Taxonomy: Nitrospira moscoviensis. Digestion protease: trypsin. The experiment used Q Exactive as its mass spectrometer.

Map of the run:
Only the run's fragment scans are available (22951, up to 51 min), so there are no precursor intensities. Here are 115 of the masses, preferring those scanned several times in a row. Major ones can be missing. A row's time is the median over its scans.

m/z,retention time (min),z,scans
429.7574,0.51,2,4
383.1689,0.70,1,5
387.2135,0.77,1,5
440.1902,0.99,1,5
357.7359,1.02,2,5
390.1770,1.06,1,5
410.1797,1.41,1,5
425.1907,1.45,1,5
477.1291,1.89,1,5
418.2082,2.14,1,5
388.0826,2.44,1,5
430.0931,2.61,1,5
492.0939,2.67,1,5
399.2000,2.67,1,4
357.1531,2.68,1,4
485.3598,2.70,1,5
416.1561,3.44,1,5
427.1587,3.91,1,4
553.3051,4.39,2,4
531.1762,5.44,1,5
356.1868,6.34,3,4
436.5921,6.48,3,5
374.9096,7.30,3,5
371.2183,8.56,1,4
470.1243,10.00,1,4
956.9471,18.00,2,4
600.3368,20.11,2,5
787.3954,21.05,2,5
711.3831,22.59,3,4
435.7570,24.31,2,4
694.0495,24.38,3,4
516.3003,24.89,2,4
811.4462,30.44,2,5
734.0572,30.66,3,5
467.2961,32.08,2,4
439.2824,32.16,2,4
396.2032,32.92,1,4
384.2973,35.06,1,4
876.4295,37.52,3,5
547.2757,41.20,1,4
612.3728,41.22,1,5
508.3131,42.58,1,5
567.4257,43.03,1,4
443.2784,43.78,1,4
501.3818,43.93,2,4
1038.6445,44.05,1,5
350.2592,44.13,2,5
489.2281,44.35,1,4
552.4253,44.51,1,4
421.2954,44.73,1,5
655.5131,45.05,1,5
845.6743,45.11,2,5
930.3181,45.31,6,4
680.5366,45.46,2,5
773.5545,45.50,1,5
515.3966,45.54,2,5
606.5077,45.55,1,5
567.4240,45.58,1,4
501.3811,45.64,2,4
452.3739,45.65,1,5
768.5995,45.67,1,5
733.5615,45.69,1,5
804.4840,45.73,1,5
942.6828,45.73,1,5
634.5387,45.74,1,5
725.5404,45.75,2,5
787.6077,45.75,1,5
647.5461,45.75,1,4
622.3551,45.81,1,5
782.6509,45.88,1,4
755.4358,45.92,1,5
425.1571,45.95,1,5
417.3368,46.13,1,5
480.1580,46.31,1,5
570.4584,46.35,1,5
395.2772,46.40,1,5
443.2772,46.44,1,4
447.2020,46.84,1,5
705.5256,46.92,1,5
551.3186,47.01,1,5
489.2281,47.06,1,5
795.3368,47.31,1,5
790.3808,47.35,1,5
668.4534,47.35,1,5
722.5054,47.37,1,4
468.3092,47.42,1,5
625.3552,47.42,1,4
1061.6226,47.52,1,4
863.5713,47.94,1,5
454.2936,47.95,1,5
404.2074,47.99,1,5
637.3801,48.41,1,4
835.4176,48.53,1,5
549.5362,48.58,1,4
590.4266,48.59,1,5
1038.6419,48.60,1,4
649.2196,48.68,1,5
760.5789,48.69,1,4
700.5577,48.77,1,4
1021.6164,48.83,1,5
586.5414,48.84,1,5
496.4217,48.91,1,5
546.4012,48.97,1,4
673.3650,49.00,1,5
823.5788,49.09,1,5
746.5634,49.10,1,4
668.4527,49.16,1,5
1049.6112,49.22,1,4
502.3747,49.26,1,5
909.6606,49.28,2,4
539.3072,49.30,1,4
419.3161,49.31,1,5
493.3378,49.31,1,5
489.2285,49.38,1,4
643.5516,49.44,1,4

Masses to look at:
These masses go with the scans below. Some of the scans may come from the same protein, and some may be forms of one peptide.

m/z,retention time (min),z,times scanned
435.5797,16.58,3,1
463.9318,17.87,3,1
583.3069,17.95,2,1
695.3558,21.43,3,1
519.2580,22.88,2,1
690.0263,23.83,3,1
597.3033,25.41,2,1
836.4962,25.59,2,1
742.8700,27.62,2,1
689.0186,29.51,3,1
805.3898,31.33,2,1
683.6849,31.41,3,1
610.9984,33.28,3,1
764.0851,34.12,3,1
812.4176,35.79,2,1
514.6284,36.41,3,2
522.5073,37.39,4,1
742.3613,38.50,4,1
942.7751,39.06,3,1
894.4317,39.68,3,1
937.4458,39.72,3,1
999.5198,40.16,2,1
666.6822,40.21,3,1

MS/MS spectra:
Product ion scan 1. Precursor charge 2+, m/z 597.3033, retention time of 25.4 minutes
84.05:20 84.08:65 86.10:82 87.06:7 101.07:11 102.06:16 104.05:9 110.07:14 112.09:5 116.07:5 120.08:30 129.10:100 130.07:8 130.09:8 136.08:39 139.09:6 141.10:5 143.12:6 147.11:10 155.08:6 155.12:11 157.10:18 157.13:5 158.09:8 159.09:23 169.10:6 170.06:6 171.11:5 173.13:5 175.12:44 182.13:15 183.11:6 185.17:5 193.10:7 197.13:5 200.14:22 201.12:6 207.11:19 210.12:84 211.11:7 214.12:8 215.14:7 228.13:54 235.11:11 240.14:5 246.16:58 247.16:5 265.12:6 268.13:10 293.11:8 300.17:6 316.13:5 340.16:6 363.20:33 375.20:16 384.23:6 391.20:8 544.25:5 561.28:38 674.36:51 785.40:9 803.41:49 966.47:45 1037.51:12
What each peak is: 175.12 y1 +R, 246.16 y2 +A, 375.20 y3 +E, 561.28 y4 +W, 674.36 y5 +L, 803.41 y6 +E, 966.47 y7 +Y, 1037.51 y8 +A, 157.10 b1 +[Formyl]-K, 228.13 b2 +A, 391.20 b3 +Y, 158.09 y1-NH3, 544.25 y4-NH3, 785.40 y6-H2O, 210.12 b2-H2O, 211.11 b2-NH3, 129.10 a1, 200.14 a2, 363.20 a3, 207.11 int AY-CO, 235.11 int AY, 265.12 int YE-CO, 293.11 int YE, 300.17 int LW, 316.13 int WE, 84.05 imm(E-H2O), 84.08 imm(K-NH3), 86.10 imm(L/I), 102.06 imm(E), 112.09 imm(R-NH3), 136.08 imm(Y), 159.09 imm(W)
ID: [Formyl]-KAYELWEAR
Conf.: strong, 90%
Runners-up: nothing close
From: DUF2934 domain-containing protein (NITMOv2_3827, A0A0K2GGZ9)

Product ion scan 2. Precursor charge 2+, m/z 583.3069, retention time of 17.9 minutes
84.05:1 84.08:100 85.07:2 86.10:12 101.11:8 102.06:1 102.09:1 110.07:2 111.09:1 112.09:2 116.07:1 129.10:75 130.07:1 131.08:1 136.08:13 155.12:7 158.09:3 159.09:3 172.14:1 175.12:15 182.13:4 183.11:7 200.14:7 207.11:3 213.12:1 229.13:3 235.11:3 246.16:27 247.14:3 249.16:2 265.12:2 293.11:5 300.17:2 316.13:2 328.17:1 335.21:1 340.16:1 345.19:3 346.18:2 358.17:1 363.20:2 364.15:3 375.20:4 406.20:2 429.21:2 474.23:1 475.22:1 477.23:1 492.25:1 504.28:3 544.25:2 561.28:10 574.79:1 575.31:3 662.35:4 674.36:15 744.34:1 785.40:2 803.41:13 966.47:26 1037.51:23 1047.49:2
Relative to scan 1, the neutral mass is about 27.99 Da lighter. Shared peaks include that scan's y1, y2, y3, y4, y5, y6, y7 and y8. Moved by the same mass: that scan's b2 to 200.14, b3 to 363.20.
What each peak is: 175.12 y1 +R, 246.16 y2 +A, 375.20 y3 +E, 561.28 y4 +W, 674.36 y5 +L, 803.41 y6 +E, 966.47 y7 +Y, 1037.51 y8 +A, 200.14 b2 +KA, 363.20 b3 +Y, 492.25 b4 +E, 158.09 y1-NH3, 229.13 y2-NH3, 358.17 y3-NH3, 544.25 y4-NH3, 785.40 y6-H2O, 182.13 b2-H2O, 183.11 b2-NH3, 345.19 b3-H2O, 346.18 b3-NH3, 474.23 b4-H2O, 475.22 b4-NH3, 101.11 a1, 172.14 a2, 335.21 a3, 574.79 parent-NH3++, 207.11 int AY-CO, 235.11 int AY, 265.12 int YE-CO, 293.11 int YE, 300.17 int LW, 316.13 int WE, 364.15 int AYE, 406.20 int YEL, 429.21 int ELW, 477.23 int AYEL, 84.05 imm(E-H2O), 84.08 imm(K-NH3), 86.10 imm(L/I), 102.06 imm(E), 112.09 imm(R-NH3), 136.08 imm(Y), 159.09 imm(W)
ID: KAYELWEAR
Conf.: very strong, 99%
Runners-up: nothing close
From: DUF2934 domain-containing protein (NITMOv2_3827, A0A0K2GGZ9)

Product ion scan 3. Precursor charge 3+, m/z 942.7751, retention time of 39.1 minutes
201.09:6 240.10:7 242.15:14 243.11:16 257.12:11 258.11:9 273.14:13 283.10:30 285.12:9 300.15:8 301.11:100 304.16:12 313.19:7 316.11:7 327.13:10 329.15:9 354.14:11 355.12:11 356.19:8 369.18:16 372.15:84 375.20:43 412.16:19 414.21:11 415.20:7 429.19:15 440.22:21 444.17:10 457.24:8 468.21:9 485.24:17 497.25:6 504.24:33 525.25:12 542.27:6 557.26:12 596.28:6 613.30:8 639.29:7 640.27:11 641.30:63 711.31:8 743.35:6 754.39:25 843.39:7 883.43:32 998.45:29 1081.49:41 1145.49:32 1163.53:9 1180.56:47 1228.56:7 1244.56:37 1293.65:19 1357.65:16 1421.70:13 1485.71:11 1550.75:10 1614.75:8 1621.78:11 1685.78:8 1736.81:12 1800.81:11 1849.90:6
What each peak is: 304.16 y2 +RE, 375.20 y3 +A, 504.24 y4 +E, 641.30 y5 +H, 754.39 y6 +I, 883.43 y7 +E, 998.45 y8 +D, 1145.49 y9 +M[Oxidation], 1244.56 y10 +V, 1357.65 y11 +I, 1485.71 y12 +Q, 1614.75 y13 +E, 1685.78 y14 +A, 843.39 y14++, 1800.81 y15 +D, 301.11 b3 +DGQ, 372.15 b4 +A, 485.24 b5 +L, 613.30 b6 +Q, 1081.49 y9-CH4SO, 1180.56 y10-CH4SO, 1293.65 y11-CH4SO, 1421.70 y12-CH4SO, 1550.75 y13-CH4SO, 1621.78 y14-CH4SO, 1736.81 y15-CH4SO, 1849.90 y16-CH4SO, 283.10 b3-H2O, 354.14 b4-H2O, 355.12 b4-NH3, 468.21 b5-NH3, 457.24 a5, 201.09 int AE, 240.10 int EQ-H2O, 242.15 int LQ, 243.11 int QN, 257.12 int GQA, 258.11 int EQ, 300.15 int LDA, 313.19 int QAL, 316.11 int DAE, 329.15 int AEQ, 356.19 int LQN, 414.21 int NWL, 415.20 int WLD, 429.19 int QNW, 444.17 int DAEQ, 542.27 int LQNW
ID: DGQALQNWLDAEQIVM[Oxidation]DEIHEARE
Conf.: very strong, 99%
Runners-up: nothing close
From: DUF2934 domain-containing protein (NITMOv2_3827, A0A0K2GGZ9)

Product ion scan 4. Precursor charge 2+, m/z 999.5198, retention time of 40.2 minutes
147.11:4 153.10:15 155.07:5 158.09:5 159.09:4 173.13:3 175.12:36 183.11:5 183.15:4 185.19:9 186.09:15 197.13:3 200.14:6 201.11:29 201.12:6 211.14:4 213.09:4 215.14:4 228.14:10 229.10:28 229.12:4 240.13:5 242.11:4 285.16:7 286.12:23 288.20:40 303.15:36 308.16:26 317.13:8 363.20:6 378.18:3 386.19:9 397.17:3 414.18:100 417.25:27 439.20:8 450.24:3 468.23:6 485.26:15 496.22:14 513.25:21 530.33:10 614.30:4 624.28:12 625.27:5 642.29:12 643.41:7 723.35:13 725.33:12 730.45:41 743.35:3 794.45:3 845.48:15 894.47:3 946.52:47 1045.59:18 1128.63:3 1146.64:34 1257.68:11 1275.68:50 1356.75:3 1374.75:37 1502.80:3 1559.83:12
What each peak is: 175.12 y1 +R, 288.20 y2 +L, 417.25 y3 +E, 530.33 y4 +I, 643.41 y5 +L, 730.45 y6 +S, 845.48 y7 +D, 946.52 y8 +T, 1045.59 y9 +V, 1146.64 y10 +T, 1275.68 y11 +E, 1374.75 y12 +V, 1502.80 y13 +Q, 1559.83 y14 +G, 894.47 y16++ +PM, 308.16 b3 +[Gln->pyro-Glu]-QVP, 439.20 b4 +M, 496.22 b5 +G, 624.28 b6 +Q, 723.35 b7 +V, 158.09 y1-NH3, 1128.63 y10-H2O, 1257.68 y11-H2O, 1356.75 y12-H2O, 183.11 a2, 468.23 a5, 173.13 int TV-CO, 186.09 int GQ, 197.13 int VP, 200.14 int QV-CO, 201.11 int PM-CO, 201.12 int TV, 228.14 int QV, 229.10 int PM, 229.12 int VE, 285.16 int GQV, 286.12 int PMG, 317.13 int MGQ, 414.18 int PMGQ, 513.25 int PMGQV, 642.29 int PMGQVE
ID: [Gln->pyro-Glu]-QVPMGQVETVTDSLIELR
Conf.: very strong, 99%
Runners-up: nothing close
From: Putative Quinol-cytochrome c reductase, FeS subunit, modulated with PRC-barrel (Modular protein) (NITMOv2_0734, A0A0K2G8A8)

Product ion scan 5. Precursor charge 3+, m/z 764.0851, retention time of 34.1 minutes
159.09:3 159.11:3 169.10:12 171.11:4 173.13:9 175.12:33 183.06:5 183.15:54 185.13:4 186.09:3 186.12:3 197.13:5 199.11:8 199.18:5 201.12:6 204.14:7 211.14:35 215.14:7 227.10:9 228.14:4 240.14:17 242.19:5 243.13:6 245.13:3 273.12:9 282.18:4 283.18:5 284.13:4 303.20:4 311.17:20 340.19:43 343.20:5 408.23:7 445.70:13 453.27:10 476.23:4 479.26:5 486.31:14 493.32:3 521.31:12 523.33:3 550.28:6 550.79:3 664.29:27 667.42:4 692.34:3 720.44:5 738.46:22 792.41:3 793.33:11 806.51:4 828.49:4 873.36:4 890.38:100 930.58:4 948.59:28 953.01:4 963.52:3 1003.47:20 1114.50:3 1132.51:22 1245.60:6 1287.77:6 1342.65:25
What each peak is: 175.12 y1 +R, 476.23 y3 +WD, 664.29 y5 +GM, 793.33 y6 +E, 890.38 y7 +P, 445.70 y7++, 1003.47 y8 +L, 1132.51 y9 +E, 1245.60 y10 +I, 1342.65 y11 +P, 242.19 b2 +LK, 667.42 b7, 738.46 b8 +A, 948.59 b10 +PI, 523.33 b11++ +P, 1287.77 b13 +IE, 273.12 y2-NH3, 873.36 y7-NH3, 1114.50 y9-H2O, 720.44 b8-H2O, 930.58 b10-H2O, 169.10 int PA, 183.15 int PI-CO, 197.13 int VP, 199.11 int PE-CO, 211.14 int PI, 215.14 int IE-CO, 227.10 int PE, 240.14 int PAA, 243.13 int IE, 282.18 int API, 284.13 int PEG, 311.17 int PAAA, 340.19 int PIE, 408.23 int PAAAP, 453.27 int IPIE, 521.31 int PAAAPI, 159.09 imm(W)
ID: LKSVPAAAPIPIELPEGMWDR
Conf.: very strong, 99%
Runners-up: nothing close
From: DUF2934 domain-containing protein (NITMOv2_3827, A0A0K2GGZ9)

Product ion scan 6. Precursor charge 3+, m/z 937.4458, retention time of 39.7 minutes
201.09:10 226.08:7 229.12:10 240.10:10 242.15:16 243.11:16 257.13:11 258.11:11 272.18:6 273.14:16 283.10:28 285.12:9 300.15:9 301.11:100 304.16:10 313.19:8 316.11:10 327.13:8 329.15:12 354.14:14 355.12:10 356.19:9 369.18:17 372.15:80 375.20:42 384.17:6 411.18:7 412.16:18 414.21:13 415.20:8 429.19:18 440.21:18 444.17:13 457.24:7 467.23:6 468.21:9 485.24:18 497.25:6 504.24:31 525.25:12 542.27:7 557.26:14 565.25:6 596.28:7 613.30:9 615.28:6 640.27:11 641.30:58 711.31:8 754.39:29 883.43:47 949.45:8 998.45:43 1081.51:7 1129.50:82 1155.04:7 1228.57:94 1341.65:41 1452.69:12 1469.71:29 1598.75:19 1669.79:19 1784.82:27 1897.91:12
Against scan 3, this peptide measures about 15.99 Da lighter. Shared peaks include scan 3's b6, y2, y3, y4, y5, y6, y7 and y8. Moved by the same mass: scan 3's y9 to 1129.50, y10 to 1228.57, y11 to 1341.65, y12 to 1469.71, y13 to 1598.75.
What each peak is: 304.16 y2 +RE, 375.20 y3 +A, 504.24 y4 +E, 641.30 y5 +H, 754.39 y6 +I, 883.43 y7 +E, 998.45 y8 +D, 1129.50 y9 +M, 565.25 y9++, 1228.57 y10 +V, 1341.65 y11 +I, 1469.71 y12 +Q, 1598.75 y13 +E, 1669.79 y14 +A, 1784.82 y15 +D, 1897.91 y16 +L, 949.45 y16++, 301.11 b3 +DGQ, 372.15 b4 +A, 485.24 b5 +L, 613.30 b6 +Q, 1452.69 y12-NH3, 1155.04 y19-NH3++, 283.10 b3-H2O, 354.14 b4-H2O, 355.12 b4-NH3, 467.23 b5-H2O, 468.21 b5-NH3, 457.24 a5, 201.09 int AE, 229.12 int LD, 240.10 int EQ-H2O, 242.15 int LQ, 243.11 int QN, 257.13 int GQA, 258.11 int EQ, 300.15 int LDA, 313.19 int QAL, 316.11 int DAE, 329.15 int AEQ, 356.19 int LQN, 414.21 int NWL, 415.20 int WLD, 429.19 int QNW, 444.17 int DAEQ, 542.27 int LQNW
ID: DGQALQNWLDAEQIVMDEIHEARE
Conf.: very strong, 99%
Runners-up: nothing close
From: DUF2934 domain-containing protein (NITMOv2_3827, A0A0K2GGZ9)

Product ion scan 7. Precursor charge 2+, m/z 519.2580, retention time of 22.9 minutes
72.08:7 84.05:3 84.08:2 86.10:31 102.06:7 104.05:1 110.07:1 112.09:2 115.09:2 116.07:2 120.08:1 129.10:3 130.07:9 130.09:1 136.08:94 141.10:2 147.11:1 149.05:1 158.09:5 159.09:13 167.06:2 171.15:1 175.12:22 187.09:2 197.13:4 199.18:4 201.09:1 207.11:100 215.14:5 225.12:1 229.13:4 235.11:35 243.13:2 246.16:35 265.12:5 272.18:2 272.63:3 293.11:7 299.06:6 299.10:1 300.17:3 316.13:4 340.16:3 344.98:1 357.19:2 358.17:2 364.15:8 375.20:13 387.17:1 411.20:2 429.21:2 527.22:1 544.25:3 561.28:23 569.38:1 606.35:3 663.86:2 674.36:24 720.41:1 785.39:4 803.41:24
Compared with scan 2, this peptide measures about 128.10 Da lighter. Recurring here: that scan's y1, y2, y3, y4, y5 and y6. Moved by the same mass: that scan's b3 to 235.11 (b2 here), b4 to 364.15 (b3 here).
What each peak is: 175.12 y1 +R, 246.16 y2 +A, 375.20 y3 +E, 561.28 y4 +W, 674.36 y5 +L, 803.41 y6 +E, 235.11 b2 +AY, 364.15 b3 +E, 158.09 y1-NH3, 229.13 y2-NH3, 357.19 y3-H2O, 358.17 y3-NH3, 544.25 y4-NH3, 272.63 y4-NH3++, 785.39 y6-H2O, 207.11 a2, 201.09 int EA, 215.14 int EL-CO, 225.12 int EL-H2O, 243.13 int EL, 265.12 int YE-CO, 272.18 int LW-CO, 293.11 int YE, 300.17 int LW, 316.13 int WE, 387.17 int WEA, 411.20 int ELW-H2O, 429.21 int ELW, 84.05 imm(E-H2O), 86.10 imm(L/I), 102.06 imm(E), 112.09 imm(R-NH3), 136.08 imm(Y), 159.09 imm(W)
ID: AYELWEAR
Conf.: very strong, 99%
Runners-up: nothing close
From: DUF2934 domain-containing protein (NITMOv2_3827, A0A0K2GGZ9)

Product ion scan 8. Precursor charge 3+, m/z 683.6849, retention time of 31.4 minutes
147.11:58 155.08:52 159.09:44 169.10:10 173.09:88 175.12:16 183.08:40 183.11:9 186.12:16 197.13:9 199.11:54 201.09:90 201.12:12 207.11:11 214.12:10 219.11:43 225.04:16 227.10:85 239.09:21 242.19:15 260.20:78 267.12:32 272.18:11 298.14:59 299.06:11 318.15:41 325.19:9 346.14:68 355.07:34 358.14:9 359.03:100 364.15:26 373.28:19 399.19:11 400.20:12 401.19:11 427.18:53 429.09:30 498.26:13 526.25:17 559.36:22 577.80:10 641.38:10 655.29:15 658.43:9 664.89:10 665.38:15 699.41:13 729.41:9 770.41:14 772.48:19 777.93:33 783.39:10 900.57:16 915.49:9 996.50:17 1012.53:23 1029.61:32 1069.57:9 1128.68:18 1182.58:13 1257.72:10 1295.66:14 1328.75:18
What each peak is: 147.11 y1 +K, 260.20 y2 +L, 373.28 y3 +I, 559.36 y4 +W, 658.43 y5 +V, 772.48 y6 +N, 900.57 y7 +K, 1029.61 y8 +E, 1128.68 y9 +V, 1257.72 y10 +E, 1328.75 y11 +A, 664.89 y11++, 729.41 y12++ +E, 777.93 y13++ +P, 201.09 b2 +EA, 364.15 b3 +Y, 242.19 y2-H2O, 183.08 b2-H2O, 346.14 b3-H2O, 173.09 a2, 186.12 int NV-CO, 199.11 int PE-CO, 214.12 int NV, 227.10 int PE, 298.14 int PEA, 358.14 int MPE, 400.20 int NVW, 427.18 int PEAE, 526.25 int PEAEV, 655.29 int PEAEVE, 159.09 imm(W), 665.38 y11++ iso1
ID: EAYMPEAEVEKNVWILK
Conf.: very strong, 99%
Runners-up: nothing close
From: Putative Quinol-cytochrome c reductase, FeS subunit, modulated with PRC-barrel (Modular protein) (NITMOv2_0734, A0A0K2G8A8)

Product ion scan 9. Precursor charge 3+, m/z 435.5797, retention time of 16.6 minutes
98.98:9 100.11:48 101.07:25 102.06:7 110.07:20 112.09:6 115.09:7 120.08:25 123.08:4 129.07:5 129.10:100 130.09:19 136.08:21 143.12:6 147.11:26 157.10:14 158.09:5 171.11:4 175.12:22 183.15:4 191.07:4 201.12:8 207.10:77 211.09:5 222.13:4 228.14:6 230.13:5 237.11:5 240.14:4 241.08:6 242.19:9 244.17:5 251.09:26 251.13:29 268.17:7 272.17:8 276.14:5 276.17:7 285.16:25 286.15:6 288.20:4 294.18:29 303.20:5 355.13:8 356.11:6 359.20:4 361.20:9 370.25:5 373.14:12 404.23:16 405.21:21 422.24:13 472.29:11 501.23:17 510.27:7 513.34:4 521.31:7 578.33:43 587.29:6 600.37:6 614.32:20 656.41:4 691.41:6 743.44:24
What each peak is: 147.11 y1 +K, 294.18 y2 +F, 422.24 y3 +Q, 521.31 y4 +V, 578.33 y5 +G, 691.41 y6 +I, 242.19 b2 +IK, 370.25 b3 +Q, 614.32 b5 +ED, 129.10 y1-H2O, 130.09 y1-NH3, 276.17 y2-H2O, 404.23 y3-H2O, 405.21 y3-NH3, 285.16 int GVQ, 355.13 int QED-H2O, 373.14 int QED, 501.23 int KQED, 101.07 imm(Q), 102.06 imm(E), 120.08 imm(F)
ID: IKQEDIGVQFK
Conf.: very strong, 99%
Runners-up: nothing close
From: Putative Quinol-cytochrome c reductase, FeS subunit, modulated with PRC-barrel (Modular protein) (NITMOv2_0734, A0A0K2G8A8)

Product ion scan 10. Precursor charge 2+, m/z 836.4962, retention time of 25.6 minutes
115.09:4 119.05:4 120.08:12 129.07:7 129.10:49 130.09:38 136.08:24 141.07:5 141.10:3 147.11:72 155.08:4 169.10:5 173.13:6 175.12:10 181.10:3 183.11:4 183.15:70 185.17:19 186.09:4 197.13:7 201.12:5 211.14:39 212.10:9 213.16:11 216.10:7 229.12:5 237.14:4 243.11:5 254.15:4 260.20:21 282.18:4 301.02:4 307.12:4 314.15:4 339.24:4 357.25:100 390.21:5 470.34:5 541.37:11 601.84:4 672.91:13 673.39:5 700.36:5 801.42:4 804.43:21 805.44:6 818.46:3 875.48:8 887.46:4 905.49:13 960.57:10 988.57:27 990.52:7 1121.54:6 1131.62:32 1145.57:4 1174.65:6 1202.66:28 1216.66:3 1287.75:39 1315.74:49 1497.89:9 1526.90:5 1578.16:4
What each peak is: 147.11 y1 +K, 260.20 y2 +I, 357.25 y3 +P, 470.34 y4 +L, 541.37 y5 +A, 672.91 y13++, 213.16 b2 +VL, 1131.62 b11, 1202.66 b12 +A, 601.84 b12++, 1315.74 b13 +L, 129.10 y1-H2O, 130.09 y1-NH3, 339.24 y3-H2O, 185.17 a2, 1287.75 a13, 141.10 int PA-CO, 155.08 int GP, 169.10 int PA, 183.15 int PL-CO, 201.12 int LD-CO, 211.14 int PL, 229.12 int LD, 282.18 int ALP
ID: VLDGPAPRPLDALPIK
Conf.: strong, 90%
Runners-up: nothing close
From: Putative Quinol-cytochrome c reductase, FeS subunit, modulated with PRC-barrel (Modular protein) (NITMOv2_0734, A0A0K2G8A8)

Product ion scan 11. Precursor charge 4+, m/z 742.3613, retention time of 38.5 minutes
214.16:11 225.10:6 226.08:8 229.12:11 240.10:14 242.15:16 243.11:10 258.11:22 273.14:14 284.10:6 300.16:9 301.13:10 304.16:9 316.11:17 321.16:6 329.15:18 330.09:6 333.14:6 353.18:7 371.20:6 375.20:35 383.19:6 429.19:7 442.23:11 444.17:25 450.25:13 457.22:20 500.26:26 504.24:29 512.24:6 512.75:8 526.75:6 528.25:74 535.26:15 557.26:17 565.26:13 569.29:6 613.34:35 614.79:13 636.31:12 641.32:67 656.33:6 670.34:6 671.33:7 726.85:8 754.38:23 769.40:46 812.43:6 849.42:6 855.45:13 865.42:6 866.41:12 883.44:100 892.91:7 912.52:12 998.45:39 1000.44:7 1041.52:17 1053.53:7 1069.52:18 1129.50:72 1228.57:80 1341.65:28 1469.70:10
Compared with scan 6, the neutral mass is about 156.10 Da heavier. Shared peaks include that scan's y4, y6, y8, y9, y9++, y10, y11 and y12. Moved by the same mass: scan 6's b3 to 457.22 (b4 here), b4 to 528.25 (b5 here), b6 to 769.40 (b7 here).
What each peak is: 304.16 y2 +RE, 375.20 y3 +A, 504.24 y4 +E, 321.16 y5++ +H, 754.38 y6 +I, 998.45 y8 +DE, 1129.50 y9 +M, 565.26 y9++, 1228.57 y10 +V, 614.79 y10++, 1341.65 y11 +I, 671.33 y11++, 1469.70 y12 +Q, 892.91 y15++ +DAE, 457.22 b4, 528.25 b5 +A, 769.40 b7 +LQ, 883.44 b8 +N, 442.23 b8++, 1069.52 b9 +W, 535.26 b9++, 726.85 y12-NH3++, 865.42 b8-H2O, 866.41 b8-NH3, 526.75 b9-NH3++, 500.26 a5, 855.45 a8, 1041.52 a9, 214.16 int LQ-CO, 229.12 int LD, 240.10 int EQ-H2O, 242.15 int LQ, 243.11 int QN, 258.11 int EQ, 273.14 int NW-CO, 300.16 int LDA, 301.13 int NW, 316.11 int DAE, 329.15 int AEQ, 353.18 int EQI-H2O, 371.20 int EQI, 444.17 int DAEQ
ID: RDGQALQNWLDAEQIVMDEIHEARE
Conf.: very strong, 99%
Runners-up: nothing close
From: DUF2934 domain-containing protein (NITMOv2_3827, A0A0K2GGZ9)

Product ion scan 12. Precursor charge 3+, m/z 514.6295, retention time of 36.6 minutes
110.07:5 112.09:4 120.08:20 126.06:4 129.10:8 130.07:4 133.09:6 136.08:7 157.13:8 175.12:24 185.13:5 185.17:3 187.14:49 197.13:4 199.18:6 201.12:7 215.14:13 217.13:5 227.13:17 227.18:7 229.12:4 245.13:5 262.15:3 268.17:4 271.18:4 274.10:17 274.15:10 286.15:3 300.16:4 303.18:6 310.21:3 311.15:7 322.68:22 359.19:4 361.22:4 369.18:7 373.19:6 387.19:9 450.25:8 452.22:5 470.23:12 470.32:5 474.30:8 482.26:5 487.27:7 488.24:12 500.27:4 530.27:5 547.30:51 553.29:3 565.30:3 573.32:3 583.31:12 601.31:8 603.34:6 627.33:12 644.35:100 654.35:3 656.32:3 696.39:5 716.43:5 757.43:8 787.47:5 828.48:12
What each peak is: 175.12 y1 +R, 303.18 y2 +Q, 450.25 y3 +F, 547.30 y4 +P, 274.15 y4++, 644.35 y5 +P, 322.68 y5++, 757.43 y6 +L, 828.48 y7 +A, 215.14 b2 +TL, 488.24 b5 +SAD, 601.31 b6 +L, 286.15 y2-NH3, 530.27 y4-NH3, 627.33 y5-NH3, 197.13 b2-H2O, 470.23 b5-H2O, 583.31 b6-H2O, 696.39 b7-H2O, 187.14 a2, 157.13 int LA-CO, 185.13 int LA, 199.18 int LL-CO, 201.12 int LS, 217.13 int PF-CO, 227.18 int LL, 229.12 int DL, 245.13 int PF, 274.10 int SAD, 300.16 int ADL, 373.19 int PFQ, 387.19 int LSAD, 112.09 imm(R-NH3), 120.08 imm(F)
ID: TLSADLLALPPFQR
Conf.: very strong, 99%
Runners-up: nothing close
From: Putative Quinol-cytochrome c reductase, FeS subunit, modulated with PRC-barrel (Modular protein) (NITMOv2_0734, A0A0K2G8A8)
Probably co-isolated: VGDAAELVAIELVSR [z=3] - 262.15 y2, 361.22 y3, 474.30 y4, 603.34 y5, 656.32 b7, 716.43 y6, 787.47 y7

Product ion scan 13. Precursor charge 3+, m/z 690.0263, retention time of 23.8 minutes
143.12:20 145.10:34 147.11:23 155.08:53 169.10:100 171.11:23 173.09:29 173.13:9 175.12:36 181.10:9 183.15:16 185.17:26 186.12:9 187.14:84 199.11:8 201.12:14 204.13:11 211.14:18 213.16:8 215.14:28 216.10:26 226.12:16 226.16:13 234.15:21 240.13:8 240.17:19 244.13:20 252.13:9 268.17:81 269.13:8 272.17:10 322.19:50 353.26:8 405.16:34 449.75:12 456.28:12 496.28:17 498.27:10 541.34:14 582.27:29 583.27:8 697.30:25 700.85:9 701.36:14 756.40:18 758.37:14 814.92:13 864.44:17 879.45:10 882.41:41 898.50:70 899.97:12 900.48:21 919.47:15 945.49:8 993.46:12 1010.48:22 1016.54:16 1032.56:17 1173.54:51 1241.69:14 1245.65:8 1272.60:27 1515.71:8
What each peak is: 175.12 y1 +R, 322.19 y2 +F, 226.12 y3++ +E, 582.27 y4 +M, 697.30 y5 +D, 882.41 y7 +GK, 1010.48 y8 +Q, 1173.54 y9 +Y, 1272.60 y10 +V, 700.85 y11++ +K, 1515.71 y12 +D, 758.37 y12++, 814.92 y13++ +L, 864.44 y14++ +V, 899.97 y15++ +A, 173.09 b2 +AT, 993.46 y8-NH3, 155.08 b2-H2O, 252.13 b3-H2O, 145.10 a2, 268.17 int PAV, 456.28 int VLDK, 701.36 y11++ iso1, 900.48 y15++ iso1
ID: ATPAVLDKVYQGKDMEFR
Conf.: very strong, 99%
Runners-up: nothing close
From: Putative Quinol-cytochrome c reductase, FeS subunit, modulated with PRC-barrel (Modular protein) (NITMOv2_0734, A0A0K2G8A8)

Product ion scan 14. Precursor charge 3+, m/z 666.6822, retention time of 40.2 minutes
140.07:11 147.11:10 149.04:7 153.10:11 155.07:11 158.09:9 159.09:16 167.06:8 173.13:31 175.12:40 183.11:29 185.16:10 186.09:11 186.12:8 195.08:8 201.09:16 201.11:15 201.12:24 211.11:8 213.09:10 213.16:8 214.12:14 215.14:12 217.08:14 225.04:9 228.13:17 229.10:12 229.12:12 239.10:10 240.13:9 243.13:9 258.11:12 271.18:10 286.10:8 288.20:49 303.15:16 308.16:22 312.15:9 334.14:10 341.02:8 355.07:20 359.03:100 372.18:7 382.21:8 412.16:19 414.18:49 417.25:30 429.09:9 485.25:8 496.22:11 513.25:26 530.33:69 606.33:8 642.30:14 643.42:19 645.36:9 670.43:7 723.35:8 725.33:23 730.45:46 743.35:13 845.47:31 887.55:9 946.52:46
The same neutral mass as scan 4, at another charge and at about the same time. Recurring here: that scan's y1, y2, y3, y4, y5, y6, y7 and y8.
What each peak is: 175.12 y1 +R, 288.20 y2 +L, 417.25 y3 +E, 530.33 y4 +I, 643.42 y5 +L, 730.45 y6 +S, 845.47 y7 +D, 946.52 y8 +T, 211.11 b2 +[Gln->pyro-Glu]-QV, 308.16 b3 +P, 496.22 b5 +MG, 723.35 b7 +QV, 158.09 y1-NH3, 271.18 y2-NH3, 183.11 a2, 414.18 int PMGQ, 513.25 int PMGQV, 642.30 int PMGQVE
ID: [Gln->pyro-Glu]-QVPMGQVETVTDSLIELR
Conf.: very strong, 99%
Runners-up: nothing close
From: Putative Quinol-cytochrome c reductase, FeS subunit, modulated with PRC-barrel (Modular protein) (NITMOv2_0734, A0A0K2G8A8)

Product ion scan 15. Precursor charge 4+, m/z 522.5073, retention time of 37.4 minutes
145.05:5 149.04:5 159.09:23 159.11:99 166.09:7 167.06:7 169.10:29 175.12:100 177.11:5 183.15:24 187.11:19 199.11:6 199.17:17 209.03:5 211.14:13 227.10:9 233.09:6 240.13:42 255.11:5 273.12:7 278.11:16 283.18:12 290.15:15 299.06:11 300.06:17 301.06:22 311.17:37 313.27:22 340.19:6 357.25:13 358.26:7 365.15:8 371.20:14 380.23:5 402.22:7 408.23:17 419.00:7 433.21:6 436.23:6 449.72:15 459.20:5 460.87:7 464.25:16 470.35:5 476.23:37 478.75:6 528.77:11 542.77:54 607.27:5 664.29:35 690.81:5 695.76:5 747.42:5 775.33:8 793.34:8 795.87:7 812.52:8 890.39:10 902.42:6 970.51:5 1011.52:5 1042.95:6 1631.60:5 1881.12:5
Compared with scan 5, this peptide measures about 203.23 Da lighter. Shared peaks include scan 5's y1, y3, y5, y6 and y7.
What each peak is: 175.12 y1 +R, 290.15 y2 +D, 476.23 y3 +W, 607.27 y4 +M, 664.29 y5 +G, 793.34 y6 +E, 890.39 y7 +P, 690.81 y11++, 795.87 y13++ +PI, 187.11 b2 +SV, 273.12 y2-NH3, 459.20 y3-NH3, 775.33 y6-H2O, 169.10 b2-H2O, 408.23 b5-H2O, 159.11 a2, 183.15 int PI-CO, 199.11 int PE-CO, 211.14 int PI, 227.10 int PE, 240.13 int PAA, 311.17 int PAAA, 340.19 int LPE, 159.09 imm(W)
ID: SVPAAAPIPIELPEGMWDR + a potassium ion in place of a proton (+37.956 Da) (site open)
Conf.: strong, 90%
Runners-up: nothing close
From: DUF2934 domain-containing protein (NITMOv2_3827, A0A0K2GGZ9)

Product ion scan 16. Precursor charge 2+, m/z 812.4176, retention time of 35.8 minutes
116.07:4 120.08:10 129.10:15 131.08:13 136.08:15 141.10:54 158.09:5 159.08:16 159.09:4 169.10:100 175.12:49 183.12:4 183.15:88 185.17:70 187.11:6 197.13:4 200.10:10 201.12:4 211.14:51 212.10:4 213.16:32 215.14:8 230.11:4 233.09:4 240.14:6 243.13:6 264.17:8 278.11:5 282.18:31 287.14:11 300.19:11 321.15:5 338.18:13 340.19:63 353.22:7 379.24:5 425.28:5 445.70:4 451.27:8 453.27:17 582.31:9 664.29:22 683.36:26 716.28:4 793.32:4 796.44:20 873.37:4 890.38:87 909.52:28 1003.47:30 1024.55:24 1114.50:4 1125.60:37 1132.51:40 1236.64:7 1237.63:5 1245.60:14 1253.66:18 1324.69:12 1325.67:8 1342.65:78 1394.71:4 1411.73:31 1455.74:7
Against scan 5, the neutral mass is about 666.41 Da lighter. Shared peaks include that scan's y1, y5, y7, y7++, y8, y9, y10 and y11. Shifted by that mass: scan 5's b10 to 282.18 (b3 here).
What each peak is: 175.12 y1 +R, 664.29 y5, 890.38 y7 +PE, 445.70 y7++, 1003.47 y8 +L, 1132.51 y9 +E, 1245.60 y10 +I, 1342.65 y11 +P, 1455.74 y12 +I, 169.10 b2 +AP, 282.18 b3 +I, 379.24 b4 +P, 158.09 y1-NH3, 873.37 y7-NH3, 1114.50 y9-H2O, 264.17 b3-H2O, 141.10 a2, 183.15 int PI-CO, 211.14 int PI, 215.14 int IE-CO, 243.13 int IE, 340.19 int PIE, 453.27 int IPIE, 716.28 int PEGMWD, 159.09 imm(W)
ID: APIPIELPEGMWDR
Conf.: very strong, 99%
Runners-up: nothing close
From: DUF2934 domain-containing protein (NITMOv2_3827, A0A0K2GGZ9)

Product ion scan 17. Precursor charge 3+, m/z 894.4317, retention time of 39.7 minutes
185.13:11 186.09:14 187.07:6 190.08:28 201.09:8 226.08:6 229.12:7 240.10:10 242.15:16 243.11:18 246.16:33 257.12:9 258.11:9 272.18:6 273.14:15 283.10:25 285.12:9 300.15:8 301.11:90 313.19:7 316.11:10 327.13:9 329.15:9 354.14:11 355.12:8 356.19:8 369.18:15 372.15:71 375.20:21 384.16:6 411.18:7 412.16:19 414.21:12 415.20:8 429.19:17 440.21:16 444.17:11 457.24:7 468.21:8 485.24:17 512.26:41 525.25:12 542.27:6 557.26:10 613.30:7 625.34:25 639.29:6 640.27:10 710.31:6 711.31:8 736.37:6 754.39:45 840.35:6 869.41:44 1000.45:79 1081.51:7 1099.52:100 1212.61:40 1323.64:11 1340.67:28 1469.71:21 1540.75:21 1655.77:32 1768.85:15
Against scan 6, this peptide measures about 129.04 Da lighter. The peaks in common include scan 6's b3, b4 and b5. Shifted by that mass: that scan's y3 to 246.16 (y2 here), y4 to 375.20 (y3 here), y5 to 512.26 (y4 here), y6 to 625.34 (y5 here), y7 to 754.39 (y6 here).
What each peak is: 246.16 y2 +AR, 375.20 y3 +E, 512.26 y4 +H, 625.34 y5 +I, 754.39 y6 +E, 869.41 y7 +D, 1000.45 y8 +M, 1099.52 y9 +V, 1212.61 y10 +I, 1340.67 y11 +Q, 1469.71 y12 +E, 1540.75 y13 +A, 1655.77 y14 +D, 1768.85 y15 +L, 301.11 b3 +DGQ, 372.15 b4 +A, 485.24 b5 +L, 736.37 y6-H2O, 1081.51 y9-H2O, 1323.64 y11-NH3, 283.10 b3-H2O, 354.14 b4-H2O, 355.12 b4-NH3, 468.21 b5-NH3, 710.31 b7-NH3, 457.24 a5, 185.13 int AL, 186.09 int GQ, 187.07 int DA, 201.09 int AE, 229.12 int LD, 240.10 int EQ-H2O, 242.15 int LQ, 243.11 int QN, 257.12 int GQA, 258.11 int EQ, 300.15 int LDA, 313.19 int QAL, 316.11 int DAE, 329.15 int AEQ, 356.19 int LQN, 414.21 int NWL, 415.20 int WLD, 429.19 int QNW, 444.17 int DAEQ, 542.27 int LQNW
ID: DGQALQNWLDAEQIVMDEIHEAR
Conf.: very strong, 99%
Runners-up: nothing close
From: DUF2934 domain-containing protein (NITMOv2_3827, A0A0K2GGZ9)

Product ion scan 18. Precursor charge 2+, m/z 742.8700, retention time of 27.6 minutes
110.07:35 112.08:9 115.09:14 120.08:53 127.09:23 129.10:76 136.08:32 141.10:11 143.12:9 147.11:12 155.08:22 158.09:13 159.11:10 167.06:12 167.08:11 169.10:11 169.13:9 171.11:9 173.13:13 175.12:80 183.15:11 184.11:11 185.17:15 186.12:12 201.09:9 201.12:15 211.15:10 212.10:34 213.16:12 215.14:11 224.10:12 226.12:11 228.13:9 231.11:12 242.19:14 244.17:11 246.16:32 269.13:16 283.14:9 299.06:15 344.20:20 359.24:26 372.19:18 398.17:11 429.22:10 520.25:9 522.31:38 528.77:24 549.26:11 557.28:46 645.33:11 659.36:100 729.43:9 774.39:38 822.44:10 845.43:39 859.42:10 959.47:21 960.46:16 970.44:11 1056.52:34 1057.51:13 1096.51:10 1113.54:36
What each peak is: 175.12 y1 +R, 246.16 y2 +A, 359.24 y3 +L, 522.31 y4 +Y, 659.36 y5 +H, 774.39 y6 +D, 845.43 y7 +A, 959.47 y8 +N, 1056.52 y9 +P, 528.77 y9++, 1113.54 y10 +G, 557.28 y10++, 372.19 b3 +[Gln->pyro-Glu]-QFI, 429.22 b4 +G, 158.09 y1-NH3, 520.25 y9-NH3++, 1096.51 y10-NH3, 231.11 a2, 344.20 a3, 127.09 int GP-CO, 143.12 int IG-CO, 155.08 int GP, 171.11 int IG, 184.11 int PN-CO, 212.10 int PN, 269.13 int GPN, 283.14 int PNA, 398.17 int PNAD, 110.07 imm(H), 120.08 imm(F), 136.08 imm(Y)
ID: [Gln->pyro-Glu]-QFIGPNADHYLAR
Conf.: very strong, 99%
Runners-up: nothing close
From: Zinc-ribbon domain-containing protein (NITMOv2_0398, A0A0K2G7I2)

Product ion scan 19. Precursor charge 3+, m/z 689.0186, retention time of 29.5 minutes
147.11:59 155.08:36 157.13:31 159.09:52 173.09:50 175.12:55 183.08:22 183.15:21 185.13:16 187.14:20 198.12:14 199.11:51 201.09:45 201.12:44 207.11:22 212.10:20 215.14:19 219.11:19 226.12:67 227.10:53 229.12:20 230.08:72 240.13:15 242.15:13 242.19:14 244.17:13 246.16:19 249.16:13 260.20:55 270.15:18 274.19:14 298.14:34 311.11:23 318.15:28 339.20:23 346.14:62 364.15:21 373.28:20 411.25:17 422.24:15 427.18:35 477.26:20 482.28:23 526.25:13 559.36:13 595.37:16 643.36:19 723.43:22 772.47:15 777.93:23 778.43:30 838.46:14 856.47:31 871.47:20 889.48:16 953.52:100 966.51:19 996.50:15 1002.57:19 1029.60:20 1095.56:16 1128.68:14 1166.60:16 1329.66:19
Relative to scan 8, the neutral mass is about 16.00 Da heavier. Recurring here: that scan's y1, y2, y3, y4, y6, y8, y9 and y13++.
What each peak is: 147.11 y1 +K, 260.20 y2 +L, 373.28 y3 +I, 187.14 y3++, 559.36 y4 +W, 772.47 y6 +NV, 1029.60 y8 +EK, 1128.68 y9 +V, 777.93 y13++, 201.09 b2 +EA, 364.15 b3 +Y, 242.19 y2-H2O, 183.08 b2-H2O, 346.14 b3-H2O, 173.09 a2, 298.14 int PEA, 427.18 int PEAE, 526.25 int PEAEV, 159.09 imm(W), 778.43 y13++ iso1
ID: EAYM[Oxidation]PEAEVEKNVWILK
Conf.: very strong, 99%
Runners-up: nothing close
From: Putative Quinol-cytochrome c reductase, FeS subunit, modulated with PRC-barrel (Modular protein) (NITMOv2_0734, A0A0K2G8A8)

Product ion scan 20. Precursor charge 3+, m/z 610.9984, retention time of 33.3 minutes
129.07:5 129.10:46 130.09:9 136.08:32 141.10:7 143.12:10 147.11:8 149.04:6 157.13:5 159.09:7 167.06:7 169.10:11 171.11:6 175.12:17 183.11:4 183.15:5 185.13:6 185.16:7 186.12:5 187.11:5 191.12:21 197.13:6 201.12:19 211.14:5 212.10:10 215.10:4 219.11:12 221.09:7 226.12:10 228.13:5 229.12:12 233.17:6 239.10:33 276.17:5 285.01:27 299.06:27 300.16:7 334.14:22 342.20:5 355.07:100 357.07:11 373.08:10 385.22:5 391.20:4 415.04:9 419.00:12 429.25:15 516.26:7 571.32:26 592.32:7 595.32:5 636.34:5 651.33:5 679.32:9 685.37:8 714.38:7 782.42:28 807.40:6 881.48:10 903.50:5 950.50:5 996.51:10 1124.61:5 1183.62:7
What each peak is: 571.32 y5, 685.37 y6 +N, 782.42 y7 +P, 881.48 y8 +V, 996.51 y9 +D, 1124.61 y10 +K, 636.34 y11++ +F, 219.11 b2 +FA, 334.14 b3 +D, 950.50 b8, 229.12 y2-H2O, 385.22 y3-H2O, 191.12 a2, 300.16 int ADL, 342.20 int DLL, 391.20 int FKD
ID: FADLLFKDVPNPARID
Conf.: very strong, 99%
Runners-up: nothing close
From: Polymerase nucleotidyl transferase domain-containing protein (NITMOv2_1696, A0A0K2GAX1)

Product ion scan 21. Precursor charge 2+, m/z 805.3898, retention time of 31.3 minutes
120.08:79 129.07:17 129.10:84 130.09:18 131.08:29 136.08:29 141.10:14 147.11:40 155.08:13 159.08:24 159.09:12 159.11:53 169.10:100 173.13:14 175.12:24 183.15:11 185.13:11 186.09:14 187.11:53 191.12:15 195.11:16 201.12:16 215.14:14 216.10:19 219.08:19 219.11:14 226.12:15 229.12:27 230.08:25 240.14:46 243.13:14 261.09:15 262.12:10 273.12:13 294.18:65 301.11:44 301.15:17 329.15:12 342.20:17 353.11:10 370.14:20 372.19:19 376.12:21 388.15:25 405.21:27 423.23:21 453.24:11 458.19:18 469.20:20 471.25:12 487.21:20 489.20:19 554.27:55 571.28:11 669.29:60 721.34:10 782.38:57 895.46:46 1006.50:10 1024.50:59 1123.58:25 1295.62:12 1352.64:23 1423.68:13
What each peak is: 147.11 y1 +K, 294.18 y2 +F, 423.23 y3 +E, 554.27 y4 +M, 669.29 y5 +D, 782.38 y6 +I, 895.46 y7 +I, 1024.50 y8 +E, 1123.58 y9 +V, 1295.62 y11 +GD, 1352.64 y12 +G, 1423.68 y13 +A, 187.11 b2 +VS, 372.19 b5 +AGG, 487.21 b6 +D, 129.10 y1-H2O, 130.09 y1-NH3, 405.21 y3-H2O, 1006.50 y8-H2O, 169.10 b2-H2O, 240.14 b3-H2O, 469.20 b6-H2O, 159.11 a2, 129.07 int AG, 131.08 int SA-CO, 159.08 int SA, 186.09 int AGG, 201.12 int VE-CO, 215.14 int EI-CO, 216.10 int SAG, 229.12 int VE, 230.08 int GGD, 243.13 int EI, 261.09 int ME, 273.12 int SAGG, 301.11 int AGGD, 329.15 int GGDV, 342.20 int VEI, 376.12 int DME, 471.25 int EIID, 489.20 int IDME, 120.08 imm(F)
ID: VSAGGDVEIIDMEFK
Conf.: strong, 90%
Runners-up: nothing close
From: Putative Quinol-cytochrome c reductase, FeS subunit, modulated with PRC-barrel (Modular protein) (NITMOv2_0734, A0A0K2G8A8)

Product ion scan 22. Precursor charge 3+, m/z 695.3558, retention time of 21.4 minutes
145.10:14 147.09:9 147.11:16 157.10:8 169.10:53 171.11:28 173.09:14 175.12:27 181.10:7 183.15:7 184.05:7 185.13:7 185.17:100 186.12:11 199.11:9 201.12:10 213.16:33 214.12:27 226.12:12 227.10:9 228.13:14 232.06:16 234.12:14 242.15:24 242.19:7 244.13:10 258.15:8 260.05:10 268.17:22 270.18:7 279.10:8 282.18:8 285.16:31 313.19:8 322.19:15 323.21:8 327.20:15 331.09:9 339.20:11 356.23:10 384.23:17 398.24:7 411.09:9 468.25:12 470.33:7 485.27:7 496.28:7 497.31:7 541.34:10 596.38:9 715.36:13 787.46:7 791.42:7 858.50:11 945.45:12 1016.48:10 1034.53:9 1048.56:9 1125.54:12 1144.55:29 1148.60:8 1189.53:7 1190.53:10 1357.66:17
Against scan 13, the neutral mass is about 15.99 Da heavier. The peaks in common include scan 13's b2, y1, y2 and y3++. Shifted by that mass: scan 13's y9 to 1189.53.
What each peak is: 175.12 y1 +R, 322.19 y2 +F, 226.12 y3++ +E, 1189.53 y9, 173.09 b2 +AT, 1125.54 y9-CH4SO, 145.10 a2, 242.15 a3, 1190.53 y9 iso1
ID: ATPAVLDKVYQGKDM[Oxidation]EFR
Conf.: strong, 90%
Runners-up: nothing close
From: Putative Quinol-cytochrome c reductase, FeS subunit, modulated with PRC-barrel (Modular protein) (NITMOv2_0734, A0A0K2G8A8)

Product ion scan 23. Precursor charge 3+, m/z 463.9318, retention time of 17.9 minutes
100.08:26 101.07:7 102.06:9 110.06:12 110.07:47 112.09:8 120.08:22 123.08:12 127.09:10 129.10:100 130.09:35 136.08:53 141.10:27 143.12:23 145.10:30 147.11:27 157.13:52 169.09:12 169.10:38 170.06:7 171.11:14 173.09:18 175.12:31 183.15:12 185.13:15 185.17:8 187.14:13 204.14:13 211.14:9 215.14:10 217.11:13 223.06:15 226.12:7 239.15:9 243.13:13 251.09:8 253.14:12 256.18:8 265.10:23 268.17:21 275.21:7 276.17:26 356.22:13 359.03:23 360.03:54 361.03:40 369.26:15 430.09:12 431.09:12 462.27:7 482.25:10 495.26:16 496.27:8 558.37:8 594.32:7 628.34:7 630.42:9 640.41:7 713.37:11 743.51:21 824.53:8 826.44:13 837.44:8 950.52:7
Compared with scan 13, the neutral mass is about 678.28 Da lighter. Shared peaks include scan 13's b2. Moved by the same mass: scan 13's y7 to 204.14 (y2 here), y9 to 495.26 (y4 here), y10 to 594.32 (y5 here), y12 to 837.44 (y7 here).
What each peak is: 147.11 y1 +K, 204.14 y2 +G, 495.26 y4 +YQ, 594.32 y5 +V, 837.44 y7 +DK, 950.52 y8 +L, 173.09 b2 +AT, 129.10 y1-H2O, 130.09 y1-NH3, 145.10 a2, 101.07 imm(Q), 136.08 imm(Y)
ID: ATPAVLDKVYQGK
Conf.: very strong, 99%
Runners-up: nothing close
From: Putative Quinol-cytochrome c reductase, FeS subunit, modulated with PRC-barrel (Modular protein) (NITMOv2_0734, A0A0K2G8A8)

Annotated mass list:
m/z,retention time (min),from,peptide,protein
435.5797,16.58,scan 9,IKQEDIGVQFK,"Putative Quinol-cytochrome c reductase, FeS subunit, modulated with PRC-barrel (Modular protein) (A0A0K2G8A8)"
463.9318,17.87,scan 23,ATPAVLDKVYQGK,"Putative Quinol-cytochrome c reductase, FeS subunit, modulated with PRC-barrel (Modular protein) (A0A0K2G8A8)"
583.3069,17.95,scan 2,KAYELWEAR,DUF2934 domain-containing protein (A0A0K2GGZ9)
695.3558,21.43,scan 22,ATPAVLDKVYQGKDM[Oxidation]EFR,"Putative Quinol-cytochrome c reductase, FeS subunit, modulated with PRC-barrel (Modular protein) (A0A0K2G8A8)"
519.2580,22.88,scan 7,AYELWEAR,DUF2934 domain-containing protein (A0A0K2GGZ9)
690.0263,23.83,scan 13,ATPAVLDKVYQGKDMEFR,"Putative Quinol-cytochrome c reductase, FeS subunit, modulated with PRC-barrel (Modular protein) (A0A0K2G8A8)"
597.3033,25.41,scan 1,[Formyl]-KAYELWEAR,DUF2934 domain-containing protein (A0A0K2GGZ9)
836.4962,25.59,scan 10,VLDGPAPRPLDALPIK,"Putative Quinol-cytochrome c reductase, FeS subunit, modulated with PRC-barrel (Modular protein) (A0A0K2G8A8)"
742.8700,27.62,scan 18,[Gln->pyro-Glu]-QFIGPNADHYLAR,Zinc-ribbon domain-containing protein (A0A0K2G7I2)
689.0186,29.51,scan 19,EAYM[Oxidation]PEAEVEKNVWILK,"Putative Quinol-cytochrome c reductase, FeS subunit, modulated with PRC-barrel (Modular protein) (A0A0K2G8A8)"
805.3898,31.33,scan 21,VSAGGDVEIIDMEFK,"Putative Quinol-cytochrome c reductase, FeS subunit, modulated with PRC-barrel (Modular protein) (A0A0K2G8A8)"
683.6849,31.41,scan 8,EAYMPEAEVEKNVWILK,"Putative Quinol-cytochrome c reductase, FeS subunit, modulated with PRC-barrel (Modular protein) (A0A0K2G8A8)"
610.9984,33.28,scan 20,FADLLFKDVPNPARID,Polymerase nucleotidyl transferase domain-containing protein (A0A0K2GAX1)
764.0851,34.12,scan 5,LKSVPAAAPIPIELPEGMWDR,DUF2934 domain-containing protein (A0A0K2GGZ9)
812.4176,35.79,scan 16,APIPIELPEGMWDR,DUF2934 domain-containing protein (A0A0K2GGZ9)
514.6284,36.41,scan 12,TLSADLLALPPFQR,"Putative Quinol-cytochrome c reductase, FeS subunit, modulated with PRC-barrel (Modular protein) (A0A0K2G8A8)"
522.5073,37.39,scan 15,SVPAAAPIPIELPEGMWDR with a potassium ion in place of a proton (+37.956 Da) (unlocalised),DUF2934 domain-containing protein (A0A0K2GGZ9)
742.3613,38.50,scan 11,RDGQALQNWLDAEQIVMDEIHEARE,DUF2934 domain-containing protein (A0A0K2GGZ9)
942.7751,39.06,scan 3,DGQALQNWLDAEQIVM[Oxidation]DEIHEARE,DUF2934 domain-containing protein (A0A0K2GGZ9)
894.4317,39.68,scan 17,DGQALQNWLDAEQIVMDEIHEAR,DUF2934 domain-containing protein (A0A0K2GGZ9)
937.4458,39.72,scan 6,DGQALQNWLDAEQIVMDEIHEARE,DUF2934 domain-containing protein (A0A0K2GGZ9)
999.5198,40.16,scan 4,[Gln->pyro-Glu]-QVPMGQVETVTDSLIELR,"Putative Quinol-cytochrome c reductase, FeS subunit, modulated with PRC-barrel (Modular protein) (A0A0K2G8A8)"
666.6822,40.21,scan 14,[Gln->pyro-Glu]-QVPMGQVETVTDSLIELR,"Putative Quinol-cytochrome c reductase, FeS subunit, modulated with PRC-barrel (Modular protein) (A0A0K2G8A8)"

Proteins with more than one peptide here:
- Scans 1, 2, 3, 5, 6, 7, 11, 15, 16 and 17: 8 peptides of DUF2934 domain-containing protein (NITMOv2_3827, A0A0K2GGZ9). These scans cover residues 11-31, 35-43 and 46-70 of its 70 residues.
- Scans 4, 8, 9, 10, 12, 13, 14, 19, 21, 22 and 23: 8 peptides of Putative Quinol-cytochrome c reductase, FeS subunit, modulated with PRC-barrel (Modular protein) (NITMOv2_0734, A0A0K2G8A8). These scans cover residues 47-78, 164-174, 181-215 and 272-302 of its 312 residues.